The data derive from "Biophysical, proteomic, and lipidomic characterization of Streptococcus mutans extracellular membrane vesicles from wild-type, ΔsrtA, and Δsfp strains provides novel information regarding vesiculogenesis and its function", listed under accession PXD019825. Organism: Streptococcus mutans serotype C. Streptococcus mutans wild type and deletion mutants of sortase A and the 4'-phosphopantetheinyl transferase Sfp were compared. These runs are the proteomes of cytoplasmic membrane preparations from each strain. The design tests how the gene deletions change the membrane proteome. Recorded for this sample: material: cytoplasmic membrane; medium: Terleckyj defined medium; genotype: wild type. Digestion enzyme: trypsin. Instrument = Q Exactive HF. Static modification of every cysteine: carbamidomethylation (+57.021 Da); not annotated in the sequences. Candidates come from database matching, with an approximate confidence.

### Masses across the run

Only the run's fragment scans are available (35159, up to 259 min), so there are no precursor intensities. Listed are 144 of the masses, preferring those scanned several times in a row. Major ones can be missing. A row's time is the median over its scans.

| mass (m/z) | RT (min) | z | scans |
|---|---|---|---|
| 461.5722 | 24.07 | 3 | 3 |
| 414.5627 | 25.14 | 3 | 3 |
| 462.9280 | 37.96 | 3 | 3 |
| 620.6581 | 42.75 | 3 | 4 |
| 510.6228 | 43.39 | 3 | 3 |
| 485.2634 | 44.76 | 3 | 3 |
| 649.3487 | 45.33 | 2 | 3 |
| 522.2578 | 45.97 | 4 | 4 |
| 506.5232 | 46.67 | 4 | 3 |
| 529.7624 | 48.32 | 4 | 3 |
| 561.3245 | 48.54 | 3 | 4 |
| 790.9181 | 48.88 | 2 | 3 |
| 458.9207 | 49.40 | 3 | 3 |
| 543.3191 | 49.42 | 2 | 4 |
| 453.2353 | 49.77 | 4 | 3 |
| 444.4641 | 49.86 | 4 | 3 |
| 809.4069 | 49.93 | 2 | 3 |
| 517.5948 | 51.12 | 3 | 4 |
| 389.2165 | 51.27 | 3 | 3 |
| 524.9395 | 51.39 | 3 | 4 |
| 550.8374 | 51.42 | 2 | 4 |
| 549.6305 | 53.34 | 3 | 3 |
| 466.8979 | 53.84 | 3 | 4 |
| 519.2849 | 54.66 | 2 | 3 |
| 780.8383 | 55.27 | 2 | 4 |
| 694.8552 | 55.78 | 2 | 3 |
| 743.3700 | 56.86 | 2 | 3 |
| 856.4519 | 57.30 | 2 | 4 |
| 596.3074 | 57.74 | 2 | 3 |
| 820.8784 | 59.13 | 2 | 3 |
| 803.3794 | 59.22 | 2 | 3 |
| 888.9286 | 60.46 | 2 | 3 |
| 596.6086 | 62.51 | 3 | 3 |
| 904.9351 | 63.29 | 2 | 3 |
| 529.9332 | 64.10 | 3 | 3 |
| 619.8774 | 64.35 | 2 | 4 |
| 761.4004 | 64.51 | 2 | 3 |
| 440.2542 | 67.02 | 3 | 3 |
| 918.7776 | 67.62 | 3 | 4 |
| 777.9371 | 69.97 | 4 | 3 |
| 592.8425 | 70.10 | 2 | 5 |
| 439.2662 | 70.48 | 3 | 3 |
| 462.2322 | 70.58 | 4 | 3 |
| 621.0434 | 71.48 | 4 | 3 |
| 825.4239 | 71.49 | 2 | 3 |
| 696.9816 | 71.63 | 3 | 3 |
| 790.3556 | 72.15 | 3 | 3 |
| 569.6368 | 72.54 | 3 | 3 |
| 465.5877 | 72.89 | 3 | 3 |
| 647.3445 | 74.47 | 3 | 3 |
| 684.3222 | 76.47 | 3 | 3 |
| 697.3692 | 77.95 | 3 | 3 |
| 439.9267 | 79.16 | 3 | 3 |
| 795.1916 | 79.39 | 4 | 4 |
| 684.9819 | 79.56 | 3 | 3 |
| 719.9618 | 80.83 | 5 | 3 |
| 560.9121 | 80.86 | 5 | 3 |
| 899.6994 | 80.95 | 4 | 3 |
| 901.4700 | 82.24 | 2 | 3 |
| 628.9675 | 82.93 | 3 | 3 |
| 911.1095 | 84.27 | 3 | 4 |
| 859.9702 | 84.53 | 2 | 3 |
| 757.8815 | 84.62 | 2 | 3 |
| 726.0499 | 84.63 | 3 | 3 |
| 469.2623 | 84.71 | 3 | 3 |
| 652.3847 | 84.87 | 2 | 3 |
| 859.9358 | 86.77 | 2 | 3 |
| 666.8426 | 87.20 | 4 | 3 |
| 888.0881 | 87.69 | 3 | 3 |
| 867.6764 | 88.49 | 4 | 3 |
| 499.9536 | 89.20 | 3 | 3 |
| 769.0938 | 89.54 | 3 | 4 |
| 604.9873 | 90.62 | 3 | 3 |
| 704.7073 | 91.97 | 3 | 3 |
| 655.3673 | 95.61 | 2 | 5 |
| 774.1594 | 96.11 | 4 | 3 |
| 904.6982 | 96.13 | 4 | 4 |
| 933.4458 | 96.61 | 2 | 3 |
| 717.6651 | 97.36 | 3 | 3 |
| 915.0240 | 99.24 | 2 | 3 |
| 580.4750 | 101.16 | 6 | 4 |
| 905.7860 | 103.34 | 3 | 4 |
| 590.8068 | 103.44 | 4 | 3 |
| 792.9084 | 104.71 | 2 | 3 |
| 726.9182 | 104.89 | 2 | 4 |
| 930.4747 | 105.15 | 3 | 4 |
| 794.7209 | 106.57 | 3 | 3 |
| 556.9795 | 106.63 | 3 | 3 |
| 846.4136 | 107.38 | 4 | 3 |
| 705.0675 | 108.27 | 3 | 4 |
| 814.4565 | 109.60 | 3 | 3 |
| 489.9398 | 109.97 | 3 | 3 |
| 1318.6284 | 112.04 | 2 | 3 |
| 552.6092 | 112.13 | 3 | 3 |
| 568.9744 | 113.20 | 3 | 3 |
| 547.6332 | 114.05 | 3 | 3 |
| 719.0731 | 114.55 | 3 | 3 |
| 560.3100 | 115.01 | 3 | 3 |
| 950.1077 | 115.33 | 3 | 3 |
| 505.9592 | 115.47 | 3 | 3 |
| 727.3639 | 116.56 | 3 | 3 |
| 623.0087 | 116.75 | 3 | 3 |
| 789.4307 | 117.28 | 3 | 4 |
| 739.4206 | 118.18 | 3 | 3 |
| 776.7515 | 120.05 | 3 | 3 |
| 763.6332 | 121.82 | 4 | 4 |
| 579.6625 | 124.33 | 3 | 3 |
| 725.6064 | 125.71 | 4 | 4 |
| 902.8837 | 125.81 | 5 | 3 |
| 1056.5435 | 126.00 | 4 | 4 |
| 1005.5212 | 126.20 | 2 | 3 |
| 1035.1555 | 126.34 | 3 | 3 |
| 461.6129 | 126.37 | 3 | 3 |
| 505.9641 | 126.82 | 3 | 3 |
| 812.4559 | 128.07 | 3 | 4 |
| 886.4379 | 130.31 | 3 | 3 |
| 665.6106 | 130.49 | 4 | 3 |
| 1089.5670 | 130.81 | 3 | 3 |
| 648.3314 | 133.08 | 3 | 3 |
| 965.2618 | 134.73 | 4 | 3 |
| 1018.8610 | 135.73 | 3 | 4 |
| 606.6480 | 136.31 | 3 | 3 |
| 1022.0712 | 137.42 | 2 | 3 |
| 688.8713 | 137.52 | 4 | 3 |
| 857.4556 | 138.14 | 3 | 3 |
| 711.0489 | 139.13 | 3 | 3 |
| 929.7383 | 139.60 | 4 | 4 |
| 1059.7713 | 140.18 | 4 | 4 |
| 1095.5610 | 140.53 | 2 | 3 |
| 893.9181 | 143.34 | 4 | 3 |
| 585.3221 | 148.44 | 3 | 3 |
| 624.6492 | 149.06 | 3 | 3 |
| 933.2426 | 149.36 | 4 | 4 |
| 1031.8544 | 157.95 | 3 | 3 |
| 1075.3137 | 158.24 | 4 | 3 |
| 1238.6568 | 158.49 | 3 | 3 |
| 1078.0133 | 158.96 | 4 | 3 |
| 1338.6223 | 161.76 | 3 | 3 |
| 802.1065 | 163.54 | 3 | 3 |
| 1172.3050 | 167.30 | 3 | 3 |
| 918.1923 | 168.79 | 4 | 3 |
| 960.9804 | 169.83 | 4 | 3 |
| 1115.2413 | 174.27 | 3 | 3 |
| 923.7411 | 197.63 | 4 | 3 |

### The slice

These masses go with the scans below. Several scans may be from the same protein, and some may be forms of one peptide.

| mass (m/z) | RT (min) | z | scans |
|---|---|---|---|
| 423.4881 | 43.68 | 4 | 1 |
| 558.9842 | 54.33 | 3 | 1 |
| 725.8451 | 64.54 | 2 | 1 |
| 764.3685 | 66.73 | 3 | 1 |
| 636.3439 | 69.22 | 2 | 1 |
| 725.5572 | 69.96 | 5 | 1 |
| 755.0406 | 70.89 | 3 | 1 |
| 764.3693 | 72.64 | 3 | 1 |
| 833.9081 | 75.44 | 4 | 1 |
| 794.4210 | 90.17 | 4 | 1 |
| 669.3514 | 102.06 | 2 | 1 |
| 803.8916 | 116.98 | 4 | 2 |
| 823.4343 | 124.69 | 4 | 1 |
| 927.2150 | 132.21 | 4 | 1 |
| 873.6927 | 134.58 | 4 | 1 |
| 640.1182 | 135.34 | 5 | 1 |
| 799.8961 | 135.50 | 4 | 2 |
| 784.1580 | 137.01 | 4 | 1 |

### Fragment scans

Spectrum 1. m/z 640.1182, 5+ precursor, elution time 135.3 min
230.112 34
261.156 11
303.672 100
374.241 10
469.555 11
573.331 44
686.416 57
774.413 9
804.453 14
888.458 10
Marked peaks: 261.156 (y2), 374.241 (y3), 573.331 (y5), 686.416 (y6), 230.112 (b2)
First choice: TQFEEELDKLHNQFYAMGTEVLAQINK
Confidence: uncertain
Protein: Phosphate-specific transport system accessory protein PhoU (phoU, A0AAX1K416), if the peptide is right

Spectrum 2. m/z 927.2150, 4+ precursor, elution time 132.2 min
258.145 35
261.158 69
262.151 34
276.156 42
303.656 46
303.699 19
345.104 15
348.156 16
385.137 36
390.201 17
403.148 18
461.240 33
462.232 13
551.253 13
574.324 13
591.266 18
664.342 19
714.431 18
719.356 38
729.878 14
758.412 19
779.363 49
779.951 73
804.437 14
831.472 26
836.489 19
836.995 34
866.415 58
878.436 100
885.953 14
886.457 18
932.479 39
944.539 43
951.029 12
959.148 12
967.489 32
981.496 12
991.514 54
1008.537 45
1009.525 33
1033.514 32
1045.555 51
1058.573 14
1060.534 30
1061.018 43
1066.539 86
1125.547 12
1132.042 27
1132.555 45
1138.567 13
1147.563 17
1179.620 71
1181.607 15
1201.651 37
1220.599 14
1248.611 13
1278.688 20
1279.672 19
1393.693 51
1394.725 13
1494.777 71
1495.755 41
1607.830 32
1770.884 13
Marked peaks: 276.156 (y2), 591.266 (y5), 719.356 (y6), 866.415 (y7), 1066.539 (y9), 1179.620 (y10), 1278.688 (y11), 1393.693 (y12), 1494.777 (y13), 1607.830 (y14), 804.437 (y14^2+), 1770.884 (y15), 885.953 (y15^2+), 967.489 (y16^2+), 1060.534 (y18^2+), 959.148 (y25^3+), 261.158 (b2), 390.201 (b3), 461.240 (b4), 574.324 (b5), 831.472 (b7), 944.539 (b8), 1058.573 (b9), 729.878 (b13^2+), 258.145 (y2-H2O), 878.436 (b16-NH3^2+), 348.156 (int(FEA)), 886.457 (y15^2+ isotope)
First choice: LFEALKEINTNNAQGEYYLTDVISIFKEADEK
Confidence: secure
Protein: Bifunctional protein GlmU (glmU, Q8DSX2)

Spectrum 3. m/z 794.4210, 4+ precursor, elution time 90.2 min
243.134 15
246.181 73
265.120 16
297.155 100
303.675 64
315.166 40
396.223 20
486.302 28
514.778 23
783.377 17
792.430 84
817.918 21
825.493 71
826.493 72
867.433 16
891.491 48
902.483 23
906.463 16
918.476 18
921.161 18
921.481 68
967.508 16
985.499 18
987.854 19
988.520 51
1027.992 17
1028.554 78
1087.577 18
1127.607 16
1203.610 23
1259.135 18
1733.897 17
Marked peaks: 246.181 (y2), 792.430 (y7), 891.491 (y8), 1028.554 (y9), 514.778 (y9^2+), 1127.607 (y10), 921.161 (y25^3+), 987.854 (y27^3+), 315.166 (b3), 297.155 (b3-H2O), 396.223 (b4-H2O), 243.134 (int(LE))
First choice: NVTVGPYAHLRPNSVLEEAVHVGNFVEVK
Confidence: probable
Protein: Bifunctional protein GlmU (glmU, Q8DSX2)

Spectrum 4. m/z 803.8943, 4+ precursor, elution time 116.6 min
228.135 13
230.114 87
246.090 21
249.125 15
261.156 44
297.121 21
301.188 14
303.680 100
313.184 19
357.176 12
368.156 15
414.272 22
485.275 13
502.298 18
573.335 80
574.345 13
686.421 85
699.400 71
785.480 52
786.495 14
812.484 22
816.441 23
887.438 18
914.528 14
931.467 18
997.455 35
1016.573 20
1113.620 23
Marked peaks: 261.156 (y2), 502.298 (y4), 573.335 (y5), 686.421 (y6), 785.480 (y7), 914.528 (y8), 230.114 (b2), 485.275 (y4-NH3), 228.135 (int(IN))
First choice: TQFEEELDKLHNQFYAM[Oxidation]GTEVLAQINK
Confidence: probable
Protein: Phosphate-specific transport system accessory protein PhoU (phoU, A0AAX1K416)

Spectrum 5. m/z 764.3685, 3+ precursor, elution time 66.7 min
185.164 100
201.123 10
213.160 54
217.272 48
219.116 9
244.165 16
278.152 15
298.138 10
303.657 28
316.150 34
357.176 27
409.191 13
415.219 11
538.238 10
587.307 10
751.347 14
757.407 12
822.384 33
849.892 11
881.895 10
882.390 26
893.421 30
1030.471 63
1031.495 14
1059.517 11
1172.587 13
Marked peaks: 278.152 (y2), 409.191 (y3), 538.238 (y4), 751.347 (y7), 822.384 (y8), 893.421 (y9), 1030.471 (y10), 881.895 (y17^2+), 213.160 (b2), 415.219 (b4), 185.164 (a2), 201.123 (int(LS)), 298.138 (int(LSD-H2O)), 316.150 (int(LSD)), 882.390 (y17^2+ isotope)
First choice: VLSDLGVDM[Oxidation]TNVHAAGGVEMMK as its M+1 isotope
Confidence: probable
Protein: Orotidine 5'-phosphate decarboxylase (pyrF, Q8DTV1)

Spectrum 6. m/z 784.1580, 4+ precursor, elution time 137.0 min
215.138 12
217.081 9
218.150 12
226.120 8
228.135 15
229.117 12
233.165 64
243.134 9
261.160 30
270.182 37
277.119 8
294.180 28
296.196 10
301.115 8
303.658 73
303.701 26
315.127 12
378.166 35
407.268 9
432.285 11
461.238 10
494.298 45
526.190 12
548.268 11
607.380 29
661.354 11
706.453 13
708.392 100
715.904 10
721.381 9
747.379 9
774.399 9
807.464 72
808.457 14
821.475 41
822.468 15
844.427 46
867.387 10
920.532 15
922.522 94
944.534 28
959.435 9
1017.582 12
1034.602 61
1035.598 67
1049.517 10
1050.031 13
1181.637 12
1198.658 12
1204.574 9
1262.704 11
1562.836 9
Relative to scan 2, the neutral mass is about 572.23 Da lighter. Recurring here: scan 2's b2, b4 and b8. Shifted by that mass: scan 2's y7 to 294.180 (y2 here), y9 to 494.298 (y4 here), y10 to 607.380 (y5 here), y11 to 706.453 (y6 here), y12 to 821.475 (y7 here).
Marked peaks: 294.180 (y2), 407.268 (y3), 494.298 (y4), 607.380 (y5), 706.453 (y6), 821.475 (y7), 922.522 (y8), 1035.598 (y9), 1198.658 (y10), 774.399 (y13^2+), 261.160 (b2), 461.238 (b4), 944.534 (b8), 1017.582 (y9-H2O), 1181.637 (y10-NH3), 721.381 (b13-NH3^2+), 233.165 (a2), 215.138 (int(LT)), 217.081 (int(TD)), 228.135 (int(IN)), 243.134 (int(EI)), 277.119 (int(FE)), 315.127 (int(QGE))
First choice: LFEALKEINTNNAQGEYYLTDVISIFK
Confidence: secure
Protein: Bifunctional protein GlmU (glmU, Q8DSX2)
Likely also present: GLVYDIEGNQDINLVFETIAK, charge 3, m/z 784.41; its peaks: 218.150 (y2), 270.182 (b3), 548.268 (b5), 661.354 (b6), 708.392 (y6), 807.464 (y7), 1262.704 (y11)

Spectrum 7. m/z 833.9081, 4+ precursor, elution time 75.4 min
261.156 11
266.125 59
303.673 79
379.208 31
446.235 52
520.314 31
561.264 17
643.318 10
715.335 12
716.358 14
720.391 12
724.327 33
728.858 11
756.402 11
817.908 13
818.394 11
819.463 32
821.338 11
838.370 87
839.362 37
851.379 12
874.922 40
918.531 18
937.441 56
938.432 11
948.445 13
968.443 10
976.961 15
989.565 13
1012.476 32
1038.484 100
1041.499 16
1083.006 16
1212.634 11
Marked peaks: 261.156 (y2), 446.235 (y4), 561.264 (y5), 724.327 (y6), 838.370 (y7), 937.441 (y8), 1038.484 (y9), 266.125 (b3), 379.208 (b4), 643.318 (b6), 756.402 (b7), 817.908 (b16^2+), 874.922 (b17^2+), 948.445 (b18^2+), 976.961 (b19^2+), 1012.476 (b20^2+), 821.338 (y7-NH3), 968.443 (b19-NH3^2+), 1083.006 (b22-NH3^2+)
First choice: AGHLTYIGNAEVGHDVNFGAGTITVNYDGQNK
Confidence: probable
Protein: Bifunctional protein GlmU (glmU, Q8DSX2)

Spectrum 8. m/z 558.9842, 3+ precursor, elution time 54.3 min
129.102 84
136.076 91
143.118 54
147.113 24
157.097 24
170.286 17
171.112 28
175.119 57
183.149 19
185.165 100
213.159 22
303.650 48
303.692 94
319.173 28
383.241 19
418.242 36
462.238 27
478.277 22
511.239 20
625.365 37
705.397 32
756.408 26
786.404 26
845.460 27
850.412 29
Marked peaks: 147.113 (y1), 383.241 (y3), 625.365 (y5), 756.408 (y6), 213.159 (b2), 478.277 (b4), 705.397 (b7), 129.102 (y1-H2O), 185.165 (a2)
First choice: VLHQVAGLTMLEHVK
Confidence: secure
Protein: Bifunctional protein GlmU (glmU, Q8DSX2)

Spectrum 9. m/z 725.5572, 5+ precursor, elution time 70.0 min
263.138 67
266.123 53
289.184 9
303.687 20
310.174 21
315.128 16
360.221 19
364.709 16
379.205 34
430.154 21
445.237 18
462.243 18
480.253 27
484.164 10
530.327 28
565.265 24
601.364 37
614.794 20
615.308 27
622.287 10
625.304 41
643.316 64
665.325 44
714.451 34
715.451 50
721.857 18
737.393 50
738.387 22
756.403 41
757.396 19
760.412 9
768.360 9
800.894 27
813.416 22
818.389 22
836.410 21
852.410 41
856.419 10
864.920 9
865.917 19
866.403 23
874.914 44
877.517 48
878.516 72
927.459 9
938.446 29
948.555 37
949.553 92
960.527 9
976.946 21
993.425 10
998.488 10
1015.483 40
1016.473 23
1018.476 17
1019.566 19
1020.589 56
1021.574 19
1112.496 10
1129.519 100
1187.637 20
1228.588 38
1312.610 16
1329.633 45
Against scan 7, the neutral mass is about 291.15 Da heavier. The peaks in common include that scan's b3, b4, b6, b7, b17^2+ and b19^2+. Moved by the same mass: that scan's y4 to 737.393 (y6 here), y5 to 852.410 (y7 here), y6 to 1015.483 (y8 here), y7 to 1129.519 (y9 here), y8 to 1228.588 (y10 here).
Marked peaks: 310.174 (y2), 737.393 (y6), 852.410 (y7), 1015.483 (y8), 1129.519 (y9), 565.265 (y9^2+), 1228.588 (y10), 614.794 (y10^2+), 1329.633 (y11), 665.325 (y11^2+), 721.857 (y12^2+), 800.894 (y14^2+), 836.410 (y15^2+), 864.920 (y16^2+), 938.446 (y17^2+), 266.123 (b3), 379.205 (b4), 480.253 (b5), 643.316 (b6), 756.403 (b7), 813.416 (b8), 927.459 (b9), 998.488 (b10), 768.360 (b15^2+), 874.914 (b17^2+), 976.946 (b19^2+), 1112.496 (y9-NH3), 1312.610 (y11-NH3), 856.419 (y16-NH3^2+), 462.243 (b5-H2O), 625.304 (b6-H2O), 738.387 (b7-H2O), 865.917 (b17-H2O^2+), 866.403 (b17-NH3^2+), 315.128 (int(NAE))
First choice: AGHLTYIGNAEVGHDVNFGAGTITVNYDGQNKYK
Confidence: secure
Protein: Bifunctional protein GlmU (glmU, Q8DSX2)

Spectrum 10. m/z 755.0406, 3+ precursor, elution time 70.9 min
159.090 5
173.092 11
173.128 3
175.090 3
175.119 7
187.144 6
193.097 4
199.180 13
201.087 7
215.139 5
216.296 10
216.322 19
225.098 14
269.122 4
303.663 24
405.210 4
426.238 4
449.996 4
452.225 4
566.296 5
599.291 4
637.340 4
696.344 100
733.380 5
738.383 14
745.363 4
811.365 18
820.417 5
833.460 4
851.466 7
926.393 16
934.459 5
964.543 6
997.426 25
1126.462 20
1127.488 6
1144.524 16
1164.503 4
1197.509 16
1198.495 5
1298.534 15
Marked peaks: 175.119 (y1), 452.225 (y4), 599.291 (y5), 696.344 (y6), 811.365 (y7), 926.393 (y8), 997.426 (y9), 1126.462 (y10), 1197.509 (y11), 1298.534 (y12), 225.098 (b2), 566.296 (b5), 637.340 (b6), 738.383 (b7), 851.466 (b8), 426.238 (b8^2+), 964.543 (b9), 934.459 (b18^2+), 833.460 (b8-H2O), 173.092 (int(AT)), 187.144 (int(TI-CO)), 201.087 (int(AE)), 215.139 (int(TI))
First choice: SHKNVATILTAEADDPFGYGR as its M+1 isotope
Confidence: secure
Protein: Bifunctional protein GlmU (glmU, Q8DSX2)

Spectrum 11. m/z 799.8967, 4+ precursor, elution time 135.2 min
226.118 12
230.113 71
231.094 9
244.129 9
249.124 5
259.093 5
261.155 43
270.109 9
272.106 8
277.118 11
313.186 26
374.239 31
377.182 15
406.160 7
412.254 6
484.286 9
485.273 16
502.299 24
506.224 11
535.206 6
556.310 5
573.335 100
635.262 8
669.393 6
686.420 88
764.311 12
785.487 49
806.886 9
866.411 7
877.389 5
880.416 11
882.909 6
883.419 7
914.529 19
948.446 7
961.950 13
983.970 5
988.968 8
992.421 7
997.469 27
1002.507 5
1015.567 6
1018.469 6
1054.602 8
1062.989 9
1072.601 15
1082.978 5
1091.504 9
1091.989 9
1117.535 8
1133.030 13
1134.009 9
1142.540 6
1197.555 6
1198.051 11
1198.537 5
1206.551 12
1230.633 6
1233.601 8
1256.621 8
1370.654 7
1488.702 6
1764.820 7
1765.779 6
Against scan 4, this peptide measures about 15.99 Da lighter. Shared peaks include scan 4's b2, y2, y4, y5, y6, y7 and y8.
Marked peaks: 261.155 (y2), 374.239 (y3), 502.299 (y4), 573.335 (y5), 686.420 (y6), 785.487 (y7), 914.529 (y8), 1072.601 (y10), 230.113 (b2), 377.182 (b3), 506.224 (b4), 635.262 (b5), 764.311 (b6), 877.389 (b7), 992.421 (b8), 1233.601 (b10), 1370.654 (b11), 806.886 (b13^2+), 880.416 (b14^2+), 961.950 (b15^2+), 997.469 (b16^2+), 1062.989 (b17^2+), 1091.504 (b18^2+), 1206.551 (b20^2+), 244.129 (y2-NH3), 484.286 (y4-H2O), 485.273 (y4-NH3), 556.310 (y5-NH3), 669.393 (y6-NH3), 1082.978 (b18-NH3^2+), 1133.030 (b19-H2O^2+), 249.124 (int(FE-CO)), 259.093 (int(EE)), 277.118 (int(FE)), 313.186 (int(LAQ)), 406.160 (int(FEE)), 412.254 (int(VLAQ)), 535.206 (int(FEEE))
First choice: TQFEEELDKLHNQFYAMGTEVLAQINK
Confidence: secure
Protein: Phosphate-specific transport system accessory protein PhoU (phoU, A0AAX1K416)

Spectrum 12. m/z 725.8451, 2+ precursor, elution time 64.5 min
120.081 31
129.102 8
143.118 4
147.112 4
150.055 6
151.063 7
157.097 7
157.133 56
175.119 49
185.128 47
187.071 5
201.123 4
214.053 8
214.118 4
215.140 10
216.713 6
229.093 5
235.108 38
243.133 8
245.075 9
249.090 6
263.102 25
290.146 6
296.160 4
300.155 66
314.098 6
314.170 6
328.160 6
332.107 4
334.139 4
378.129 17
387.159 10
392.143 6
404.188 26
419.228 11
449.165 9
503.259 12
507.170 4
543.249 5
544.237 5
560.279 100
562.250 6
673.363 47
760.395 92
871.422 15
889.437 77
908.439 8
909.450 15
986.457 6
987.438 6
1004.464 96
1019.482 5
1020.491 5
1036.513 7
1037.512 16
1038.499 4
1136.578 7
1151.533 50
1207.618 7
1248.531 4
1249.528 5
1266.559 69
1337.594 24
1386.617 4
Marked peaks: 175.119 (y1), 290.146 (y2), 404.188 (y3), 503.259 (y4), 560.279 (y5), 673.363 (y6), 760.395 (y7), 889.437 (y8), 1004.464 (y9), 1151.533 (y10), 1266.559 (y11), 1337.594 (y12), 185.128 (b2), 300.155 (b3), 562.250 (b5), 387.159 (y3-NH3), 543.249 (y5-NH3), 871.422 (y8-H2O), 986.457 (y9-H2O), 987.438 (y9-NH3), 1249.528 (y11-NH3), 544.237 (b5-H2O), 157.133 (a2), 129.102 (int(GV-CO)), 157.097 (int(GV)), 187.071 (int(AD)), 201.123 (int(SL)), 214.118 (int(VN)), 235.108 (int(DF-CO)), 245.075 (int(DE)), 263.102 (int(DF)), 314.098 (int(DES-H2O)), 332.107 (int(DES)), 334.139 (int(ADF)), 378.129 (int(DFD)), 392.143 (int(FDE)), 449.165 (int(ADFD)), 507.170 (int(DFDE)), 120.081 (imm(F))
First choice: LADFDESLGVNDR
Confidence: secure
Protein: Bifunctional protein GlmU (glmU, Q8DSX2)

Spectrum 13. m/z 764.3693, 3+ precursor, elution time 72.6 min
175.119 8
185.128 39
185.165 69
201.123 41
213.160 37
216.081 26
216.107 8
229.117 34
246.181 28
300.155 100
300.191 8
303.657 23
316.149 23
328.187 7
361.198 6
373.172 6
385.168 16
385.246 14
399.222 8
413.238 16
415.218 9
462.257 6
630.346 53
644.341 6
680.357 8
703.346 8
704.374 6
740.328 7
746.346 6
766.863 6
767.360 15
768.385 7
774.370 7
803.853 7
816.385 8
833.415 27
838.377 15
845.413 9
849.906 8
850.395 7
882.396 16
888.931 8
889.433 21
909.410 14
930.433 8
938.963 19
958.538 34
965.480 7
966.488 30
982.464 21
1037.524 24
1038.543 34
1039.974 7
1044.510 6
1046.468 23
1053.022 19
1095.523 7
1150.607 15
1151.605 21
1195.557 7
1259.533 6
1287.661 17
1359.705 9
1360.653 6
Marked peaks: 838.377 (y8), 909.410 (y9), 1046.468 (y10), 746.346 (y14^2+), 803.853 (y15^2+), 213.160 (b2), 300.191 (b3), 415.218 (b4), 703.346 (y7-CH4SO), 845.413 (y9-CH4SO), 185.165 (a2)
First choice: VLSDLGVDMTNVHAAGGVEM[Oxidation]MK as its M+1 isotope
Confidence: uncertain
Next best: VLSDLGVDMTNVHAAGGVEMM[Oxidation]K as its M+1 isotope (outside chance)
The fragments leave the site open.
Protein: Orotidine 5'-phosphate decarboxylase (pyrF, Q8DTV1)

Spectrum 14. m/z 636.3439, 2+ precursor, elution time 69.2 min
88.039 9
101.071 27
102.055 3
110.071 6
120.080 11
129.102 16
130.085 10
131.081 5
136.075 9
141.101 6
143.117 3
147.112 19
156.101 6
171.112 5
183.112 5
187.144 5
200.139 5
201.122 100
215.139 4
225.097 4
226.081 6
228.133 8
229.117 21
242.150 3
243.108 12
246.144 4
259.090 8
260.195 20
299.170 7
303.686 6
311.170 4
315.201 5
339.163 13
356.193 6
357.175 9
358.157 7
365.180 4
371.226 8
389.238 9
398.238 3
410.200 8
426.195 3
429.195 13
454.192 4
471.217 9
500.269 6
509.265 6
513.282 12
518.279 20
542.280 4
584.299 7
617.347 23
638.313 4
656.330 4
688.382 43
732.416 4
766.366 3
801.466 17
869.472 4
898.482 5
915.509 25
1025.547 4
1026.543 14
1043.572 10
Marked peaks: 147.112 (y1), 260.195 (y2), 389.238 (y3), 518.279 (y4), 617.347 (y5), 688.382 (y6), 801.466 (y7), 915.509 (y8), 1043.572 (y9), 229.117 (b2), 357.175 (b3), 471.217 (b4), 584.299 (b5), 129.102 (y1-H2O), 130.085 (y1-NH3), 371.226 (y3-H2O), 500.269 (y4-H2O), 898.482 (y8-NH3), 1025.547 (y9-H2O), 1026.543 (y9-NH3), 513.282 (y9-H2O^2+), 339.163 (b3-H2O), 454.192 (b4-NH3), 638.313 (b6-NH3), 88.039 (a1), 201.122 (a2), 143.117 (int(AV-CO)), 171.112 (int(AV)), 200.139 (int(NL-CO)), 228.133 (int(NL)), 242.150 (int(IQ)), 243.108 (int(QN)), 259.090 (int(EE)), 299.170 (int(NLA)), 356.193 (int(IQN)), 358.157 (int(VEE)), 398.238 (int(NLAV)), 429.195 (int(AVEE)), 101.071 (imm(Q)), 102.055 (imm(E))
First choice: DIQNLAVEEIK
Confidence: secure
Protein: Phosphate-specific transport system accessory protein PhoU (phoU, A0AAX1K416)

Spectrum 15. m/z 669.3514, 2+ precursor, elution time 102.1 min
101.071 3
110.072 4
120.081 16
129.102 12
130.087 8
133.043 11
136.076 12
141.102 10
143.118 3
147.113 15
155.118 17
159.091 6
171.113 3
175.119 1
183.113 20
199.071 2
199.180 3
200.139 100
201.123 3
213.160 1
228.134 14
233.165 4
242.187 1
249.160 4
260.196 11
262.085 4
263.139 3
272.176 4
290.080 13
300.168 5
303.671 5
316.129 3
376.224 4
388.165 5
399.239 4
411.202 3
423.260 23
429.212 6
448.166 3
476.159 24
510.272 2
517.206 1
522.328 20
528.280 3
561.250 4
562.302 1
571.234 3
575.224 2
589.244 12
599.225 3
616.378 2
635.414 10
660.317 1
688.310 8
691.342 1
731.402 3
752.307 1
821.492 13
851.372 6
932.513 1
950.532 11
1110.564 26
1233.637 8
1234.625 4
Marked peaks: 147.113 (y1), 260.196 (y2), 423.260 (y3), 522.328 (y4), 635.414 (y5), 821.492 (y6), 950.532 (y7), 1110.564 (y8), 228.134 (b2), 388.165 (b3), 517.206 (b4), 129.102 (y1-H2O), 130.087 (y1-NH3), 242.187 (y2-H2O), 200.139 (a2), 213.160 (int(IV)), 262.085 (int(CE-CO)), 263.139 (int(VY)), 272.176 (int(WI-CO)), 290.080 (int(CE)), 300.168 (int(WI)), 316.129 (int(EW)), 376.224 (int(IVY)), 399.239 (int(WIV)), 411.202 (int(EWI-H2O)), 429.212 (int(EWI)), 476.159 (int(CEW)), 528.280 (int(EWIV)), 562.302 (int(WIVY)), 589.244 (int(ICEW)), 133.043 (imm(C(cam))), 136.076 (imm(Y)), 159.091 (imm(W))
First choice: NICEWIVYLK
Confidence: secure
Protein: Phosphate-specific transport system accessory protein PhoU (phoU, A0AAX1K416)

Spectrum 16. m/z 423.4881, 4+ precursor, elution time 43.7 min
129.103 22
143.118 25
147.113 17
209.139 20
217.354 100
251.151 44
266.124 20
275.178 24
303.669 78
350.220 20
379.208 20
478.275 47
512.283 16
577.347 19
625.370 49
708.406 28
Relative to scan 8, this peptide measures about 15.99 Da heavier. Shared peaks include that scan's b4, y1 and y5.
Marked peaks: 147.113 (y1), 512.283 (y4), 625.370 (y5), 350.220 (b3), 478.275 (b4), 577.347 (b5), 129.103 (y1-H2O), 708.406 (y6-CH4SO), 379.208 (int(LHQ))
First choice: VLHQVAGLTM[Oxidation]LEHVK
Confidence: probable
Protein: Bifunctional protein GlmU (glmU, Q8DSX2)

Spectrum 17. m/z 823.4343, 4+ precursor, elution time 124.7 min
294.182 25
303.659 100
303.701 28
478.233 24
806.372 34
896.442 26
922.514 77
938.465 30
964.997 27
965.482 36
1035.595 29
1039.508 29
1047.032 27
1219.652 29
Marked peaks: 294.182 (y2), 922.514 (y8), 1035.595 (y9), 964.997 (b17^2+)
First choice: RLFEALKEINTNNAQGEYYLTDVISIFK as its M+1 isotope
Confidence: uncertain
Protein: Bifunctional protein GlmU (glmU, Q8DSX2), if the peptide is right

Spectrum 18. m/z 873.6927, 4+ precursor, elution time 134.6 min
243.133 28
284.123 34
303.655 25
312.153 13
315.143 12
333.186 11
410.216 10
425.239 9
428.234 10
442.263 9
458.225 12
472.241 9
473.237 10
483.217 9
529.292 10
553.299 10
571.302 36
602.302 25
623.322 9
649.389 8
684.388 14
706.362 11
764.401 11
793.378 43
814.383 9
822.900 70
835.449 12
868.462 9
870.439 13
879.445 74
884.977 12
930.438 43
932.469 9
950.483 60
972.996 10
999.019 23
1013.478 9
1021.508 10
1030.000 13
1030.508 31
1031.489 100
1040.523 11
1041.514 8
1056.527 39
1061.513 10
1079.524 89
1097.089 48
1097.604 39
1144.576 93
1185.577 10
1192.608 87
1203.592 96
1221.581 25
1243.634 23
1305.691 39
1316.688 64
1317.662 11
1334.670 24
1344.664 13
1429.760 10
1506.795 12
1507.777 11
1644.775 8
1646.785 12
Marked peaks: 333.186 (y3), 706.362 (y6), 793.378 (y7), 930.438 (y8), 1031.489 (y9), 1144.576 (y10), 1243.634 (y11), 1344.664 (y12), 1644.775 (y15), 822.900 (y15^2+), 879.445 (y16^2+), 1030.000 (y19^2+), 1079.524 (y20^2+), 243.133 (b2), 472.241 (b5), 571.302 (b6), 684.388 (b7), 1221.581 (b12), 1334.670 (b13), 1013.478 (y9-H2O), 814.383 (y15-NH3^2+), 870.439 (y16-H2O^2+), 1021.508 (y19-NH3^2+), 553.299 (b6-H2O), 1040.523 (b11-H2O), 1041.514 (b11-NH3), 1203.592 (b12-H2O), 1316.688 (b13-H2O), 1317.662 (b13-NH3), 1030.508 (y19^2+ isotope)
First choice: IETGAVLTN[Deamidated]GTYIVDSVIGENTVITHSMIEASR
Confidence: probable
Protein: Bifunctional protein GlmU (glmU, Q8DSX2)

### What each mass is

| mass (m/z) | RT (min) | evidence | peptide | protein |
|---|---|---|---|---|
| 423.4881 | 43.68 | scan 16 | VLHQVAGLTM[Oxidation]LEHVK | glmU |
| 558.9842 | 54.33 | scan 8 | VLHQVAGLTMLEHVK | glmU |
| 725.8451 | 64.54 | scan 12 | LADFDESLGVNDR | glmU |
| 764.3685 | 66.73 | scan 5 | VLSDLGVDM[Oxidation]TNVHAAGGVEMMK as its M+1 isotope | pyrF |
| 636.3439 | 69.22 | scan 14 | DIQNLAVEEIK | phoU |
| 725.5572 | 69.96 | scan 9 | AGHLTYIGNAEVGHDVNFGAGTITVNYDGQNKYK | glmU |
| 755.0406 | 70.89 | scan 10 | SHKNVATILTAEADDPFGYGR as its M+1 isotope | glmU |
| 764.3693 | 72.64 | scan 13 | VLSDLGVDMTNVHAAGGVEM[Oxidation]MK as its M+1 isotope (site uncertain) | pyrF |
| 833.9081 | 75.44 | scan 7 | AGHLTYIGNAEVGHDVNFGAGTITVNYDGQNK | glmU |
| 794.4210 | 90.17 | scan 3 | NVTVGPYAHLRPNSVLEEAVHVGNFVEVK | glmU |
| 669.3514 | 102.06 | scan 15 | NICEWIVYLK | phoU |
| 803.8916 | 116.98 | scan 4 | TQFEEELDKLHNQFYAM[Oxidation]GTEVLAQINK | phoU |
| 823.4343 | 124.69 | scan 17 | RLFEALKEINTNNAQGEYYLTDVISIFK as its M+1 isotope (only a guess) | glmU, if the peptide is right |
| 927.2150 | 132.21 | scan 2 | LFEALKEINTNNAQGEYYLTDVISIFKEADEK | glmU |
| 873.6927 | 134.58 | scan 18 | IETGAVLTN[Deamidated]GTYIVDSVIGENTVITHSMIEASR | glmU |
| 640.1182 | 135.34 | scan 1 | TQFEEELDKLHNQFYAMGTEVLAQINK (uncertain) | phoU, if the peptide is right |
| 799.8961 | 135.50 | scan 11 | TQFEEELDKLHNQFYAMGTEVLAQINK | phoU |
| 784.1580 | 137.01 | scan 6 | LFEALKEINTNNAQGEYYLTDVISIFK | glmU |

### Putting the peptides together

- Scans 2, 3, 6, 7, 8, 9, 10, 12, 16 and 18: 9 peptides of Bifunctional protein GlmU (glmU, Q8DSX2). These scans cover residues 23-37, 120-140, 180-211, 217-229, 286-318, 322-350 and 360-393 of its 459 residues. Scan 17 may belong here too.
- Scans 4, 11, 14 and 15: 3 peptides of Phosphate-specific transport system accessory protein PhoU (phoU, A0AAX1K416). These scans cover residues 4-30, 163-173 and 201-210 of its 217 residues. Scan 1 may belong here too.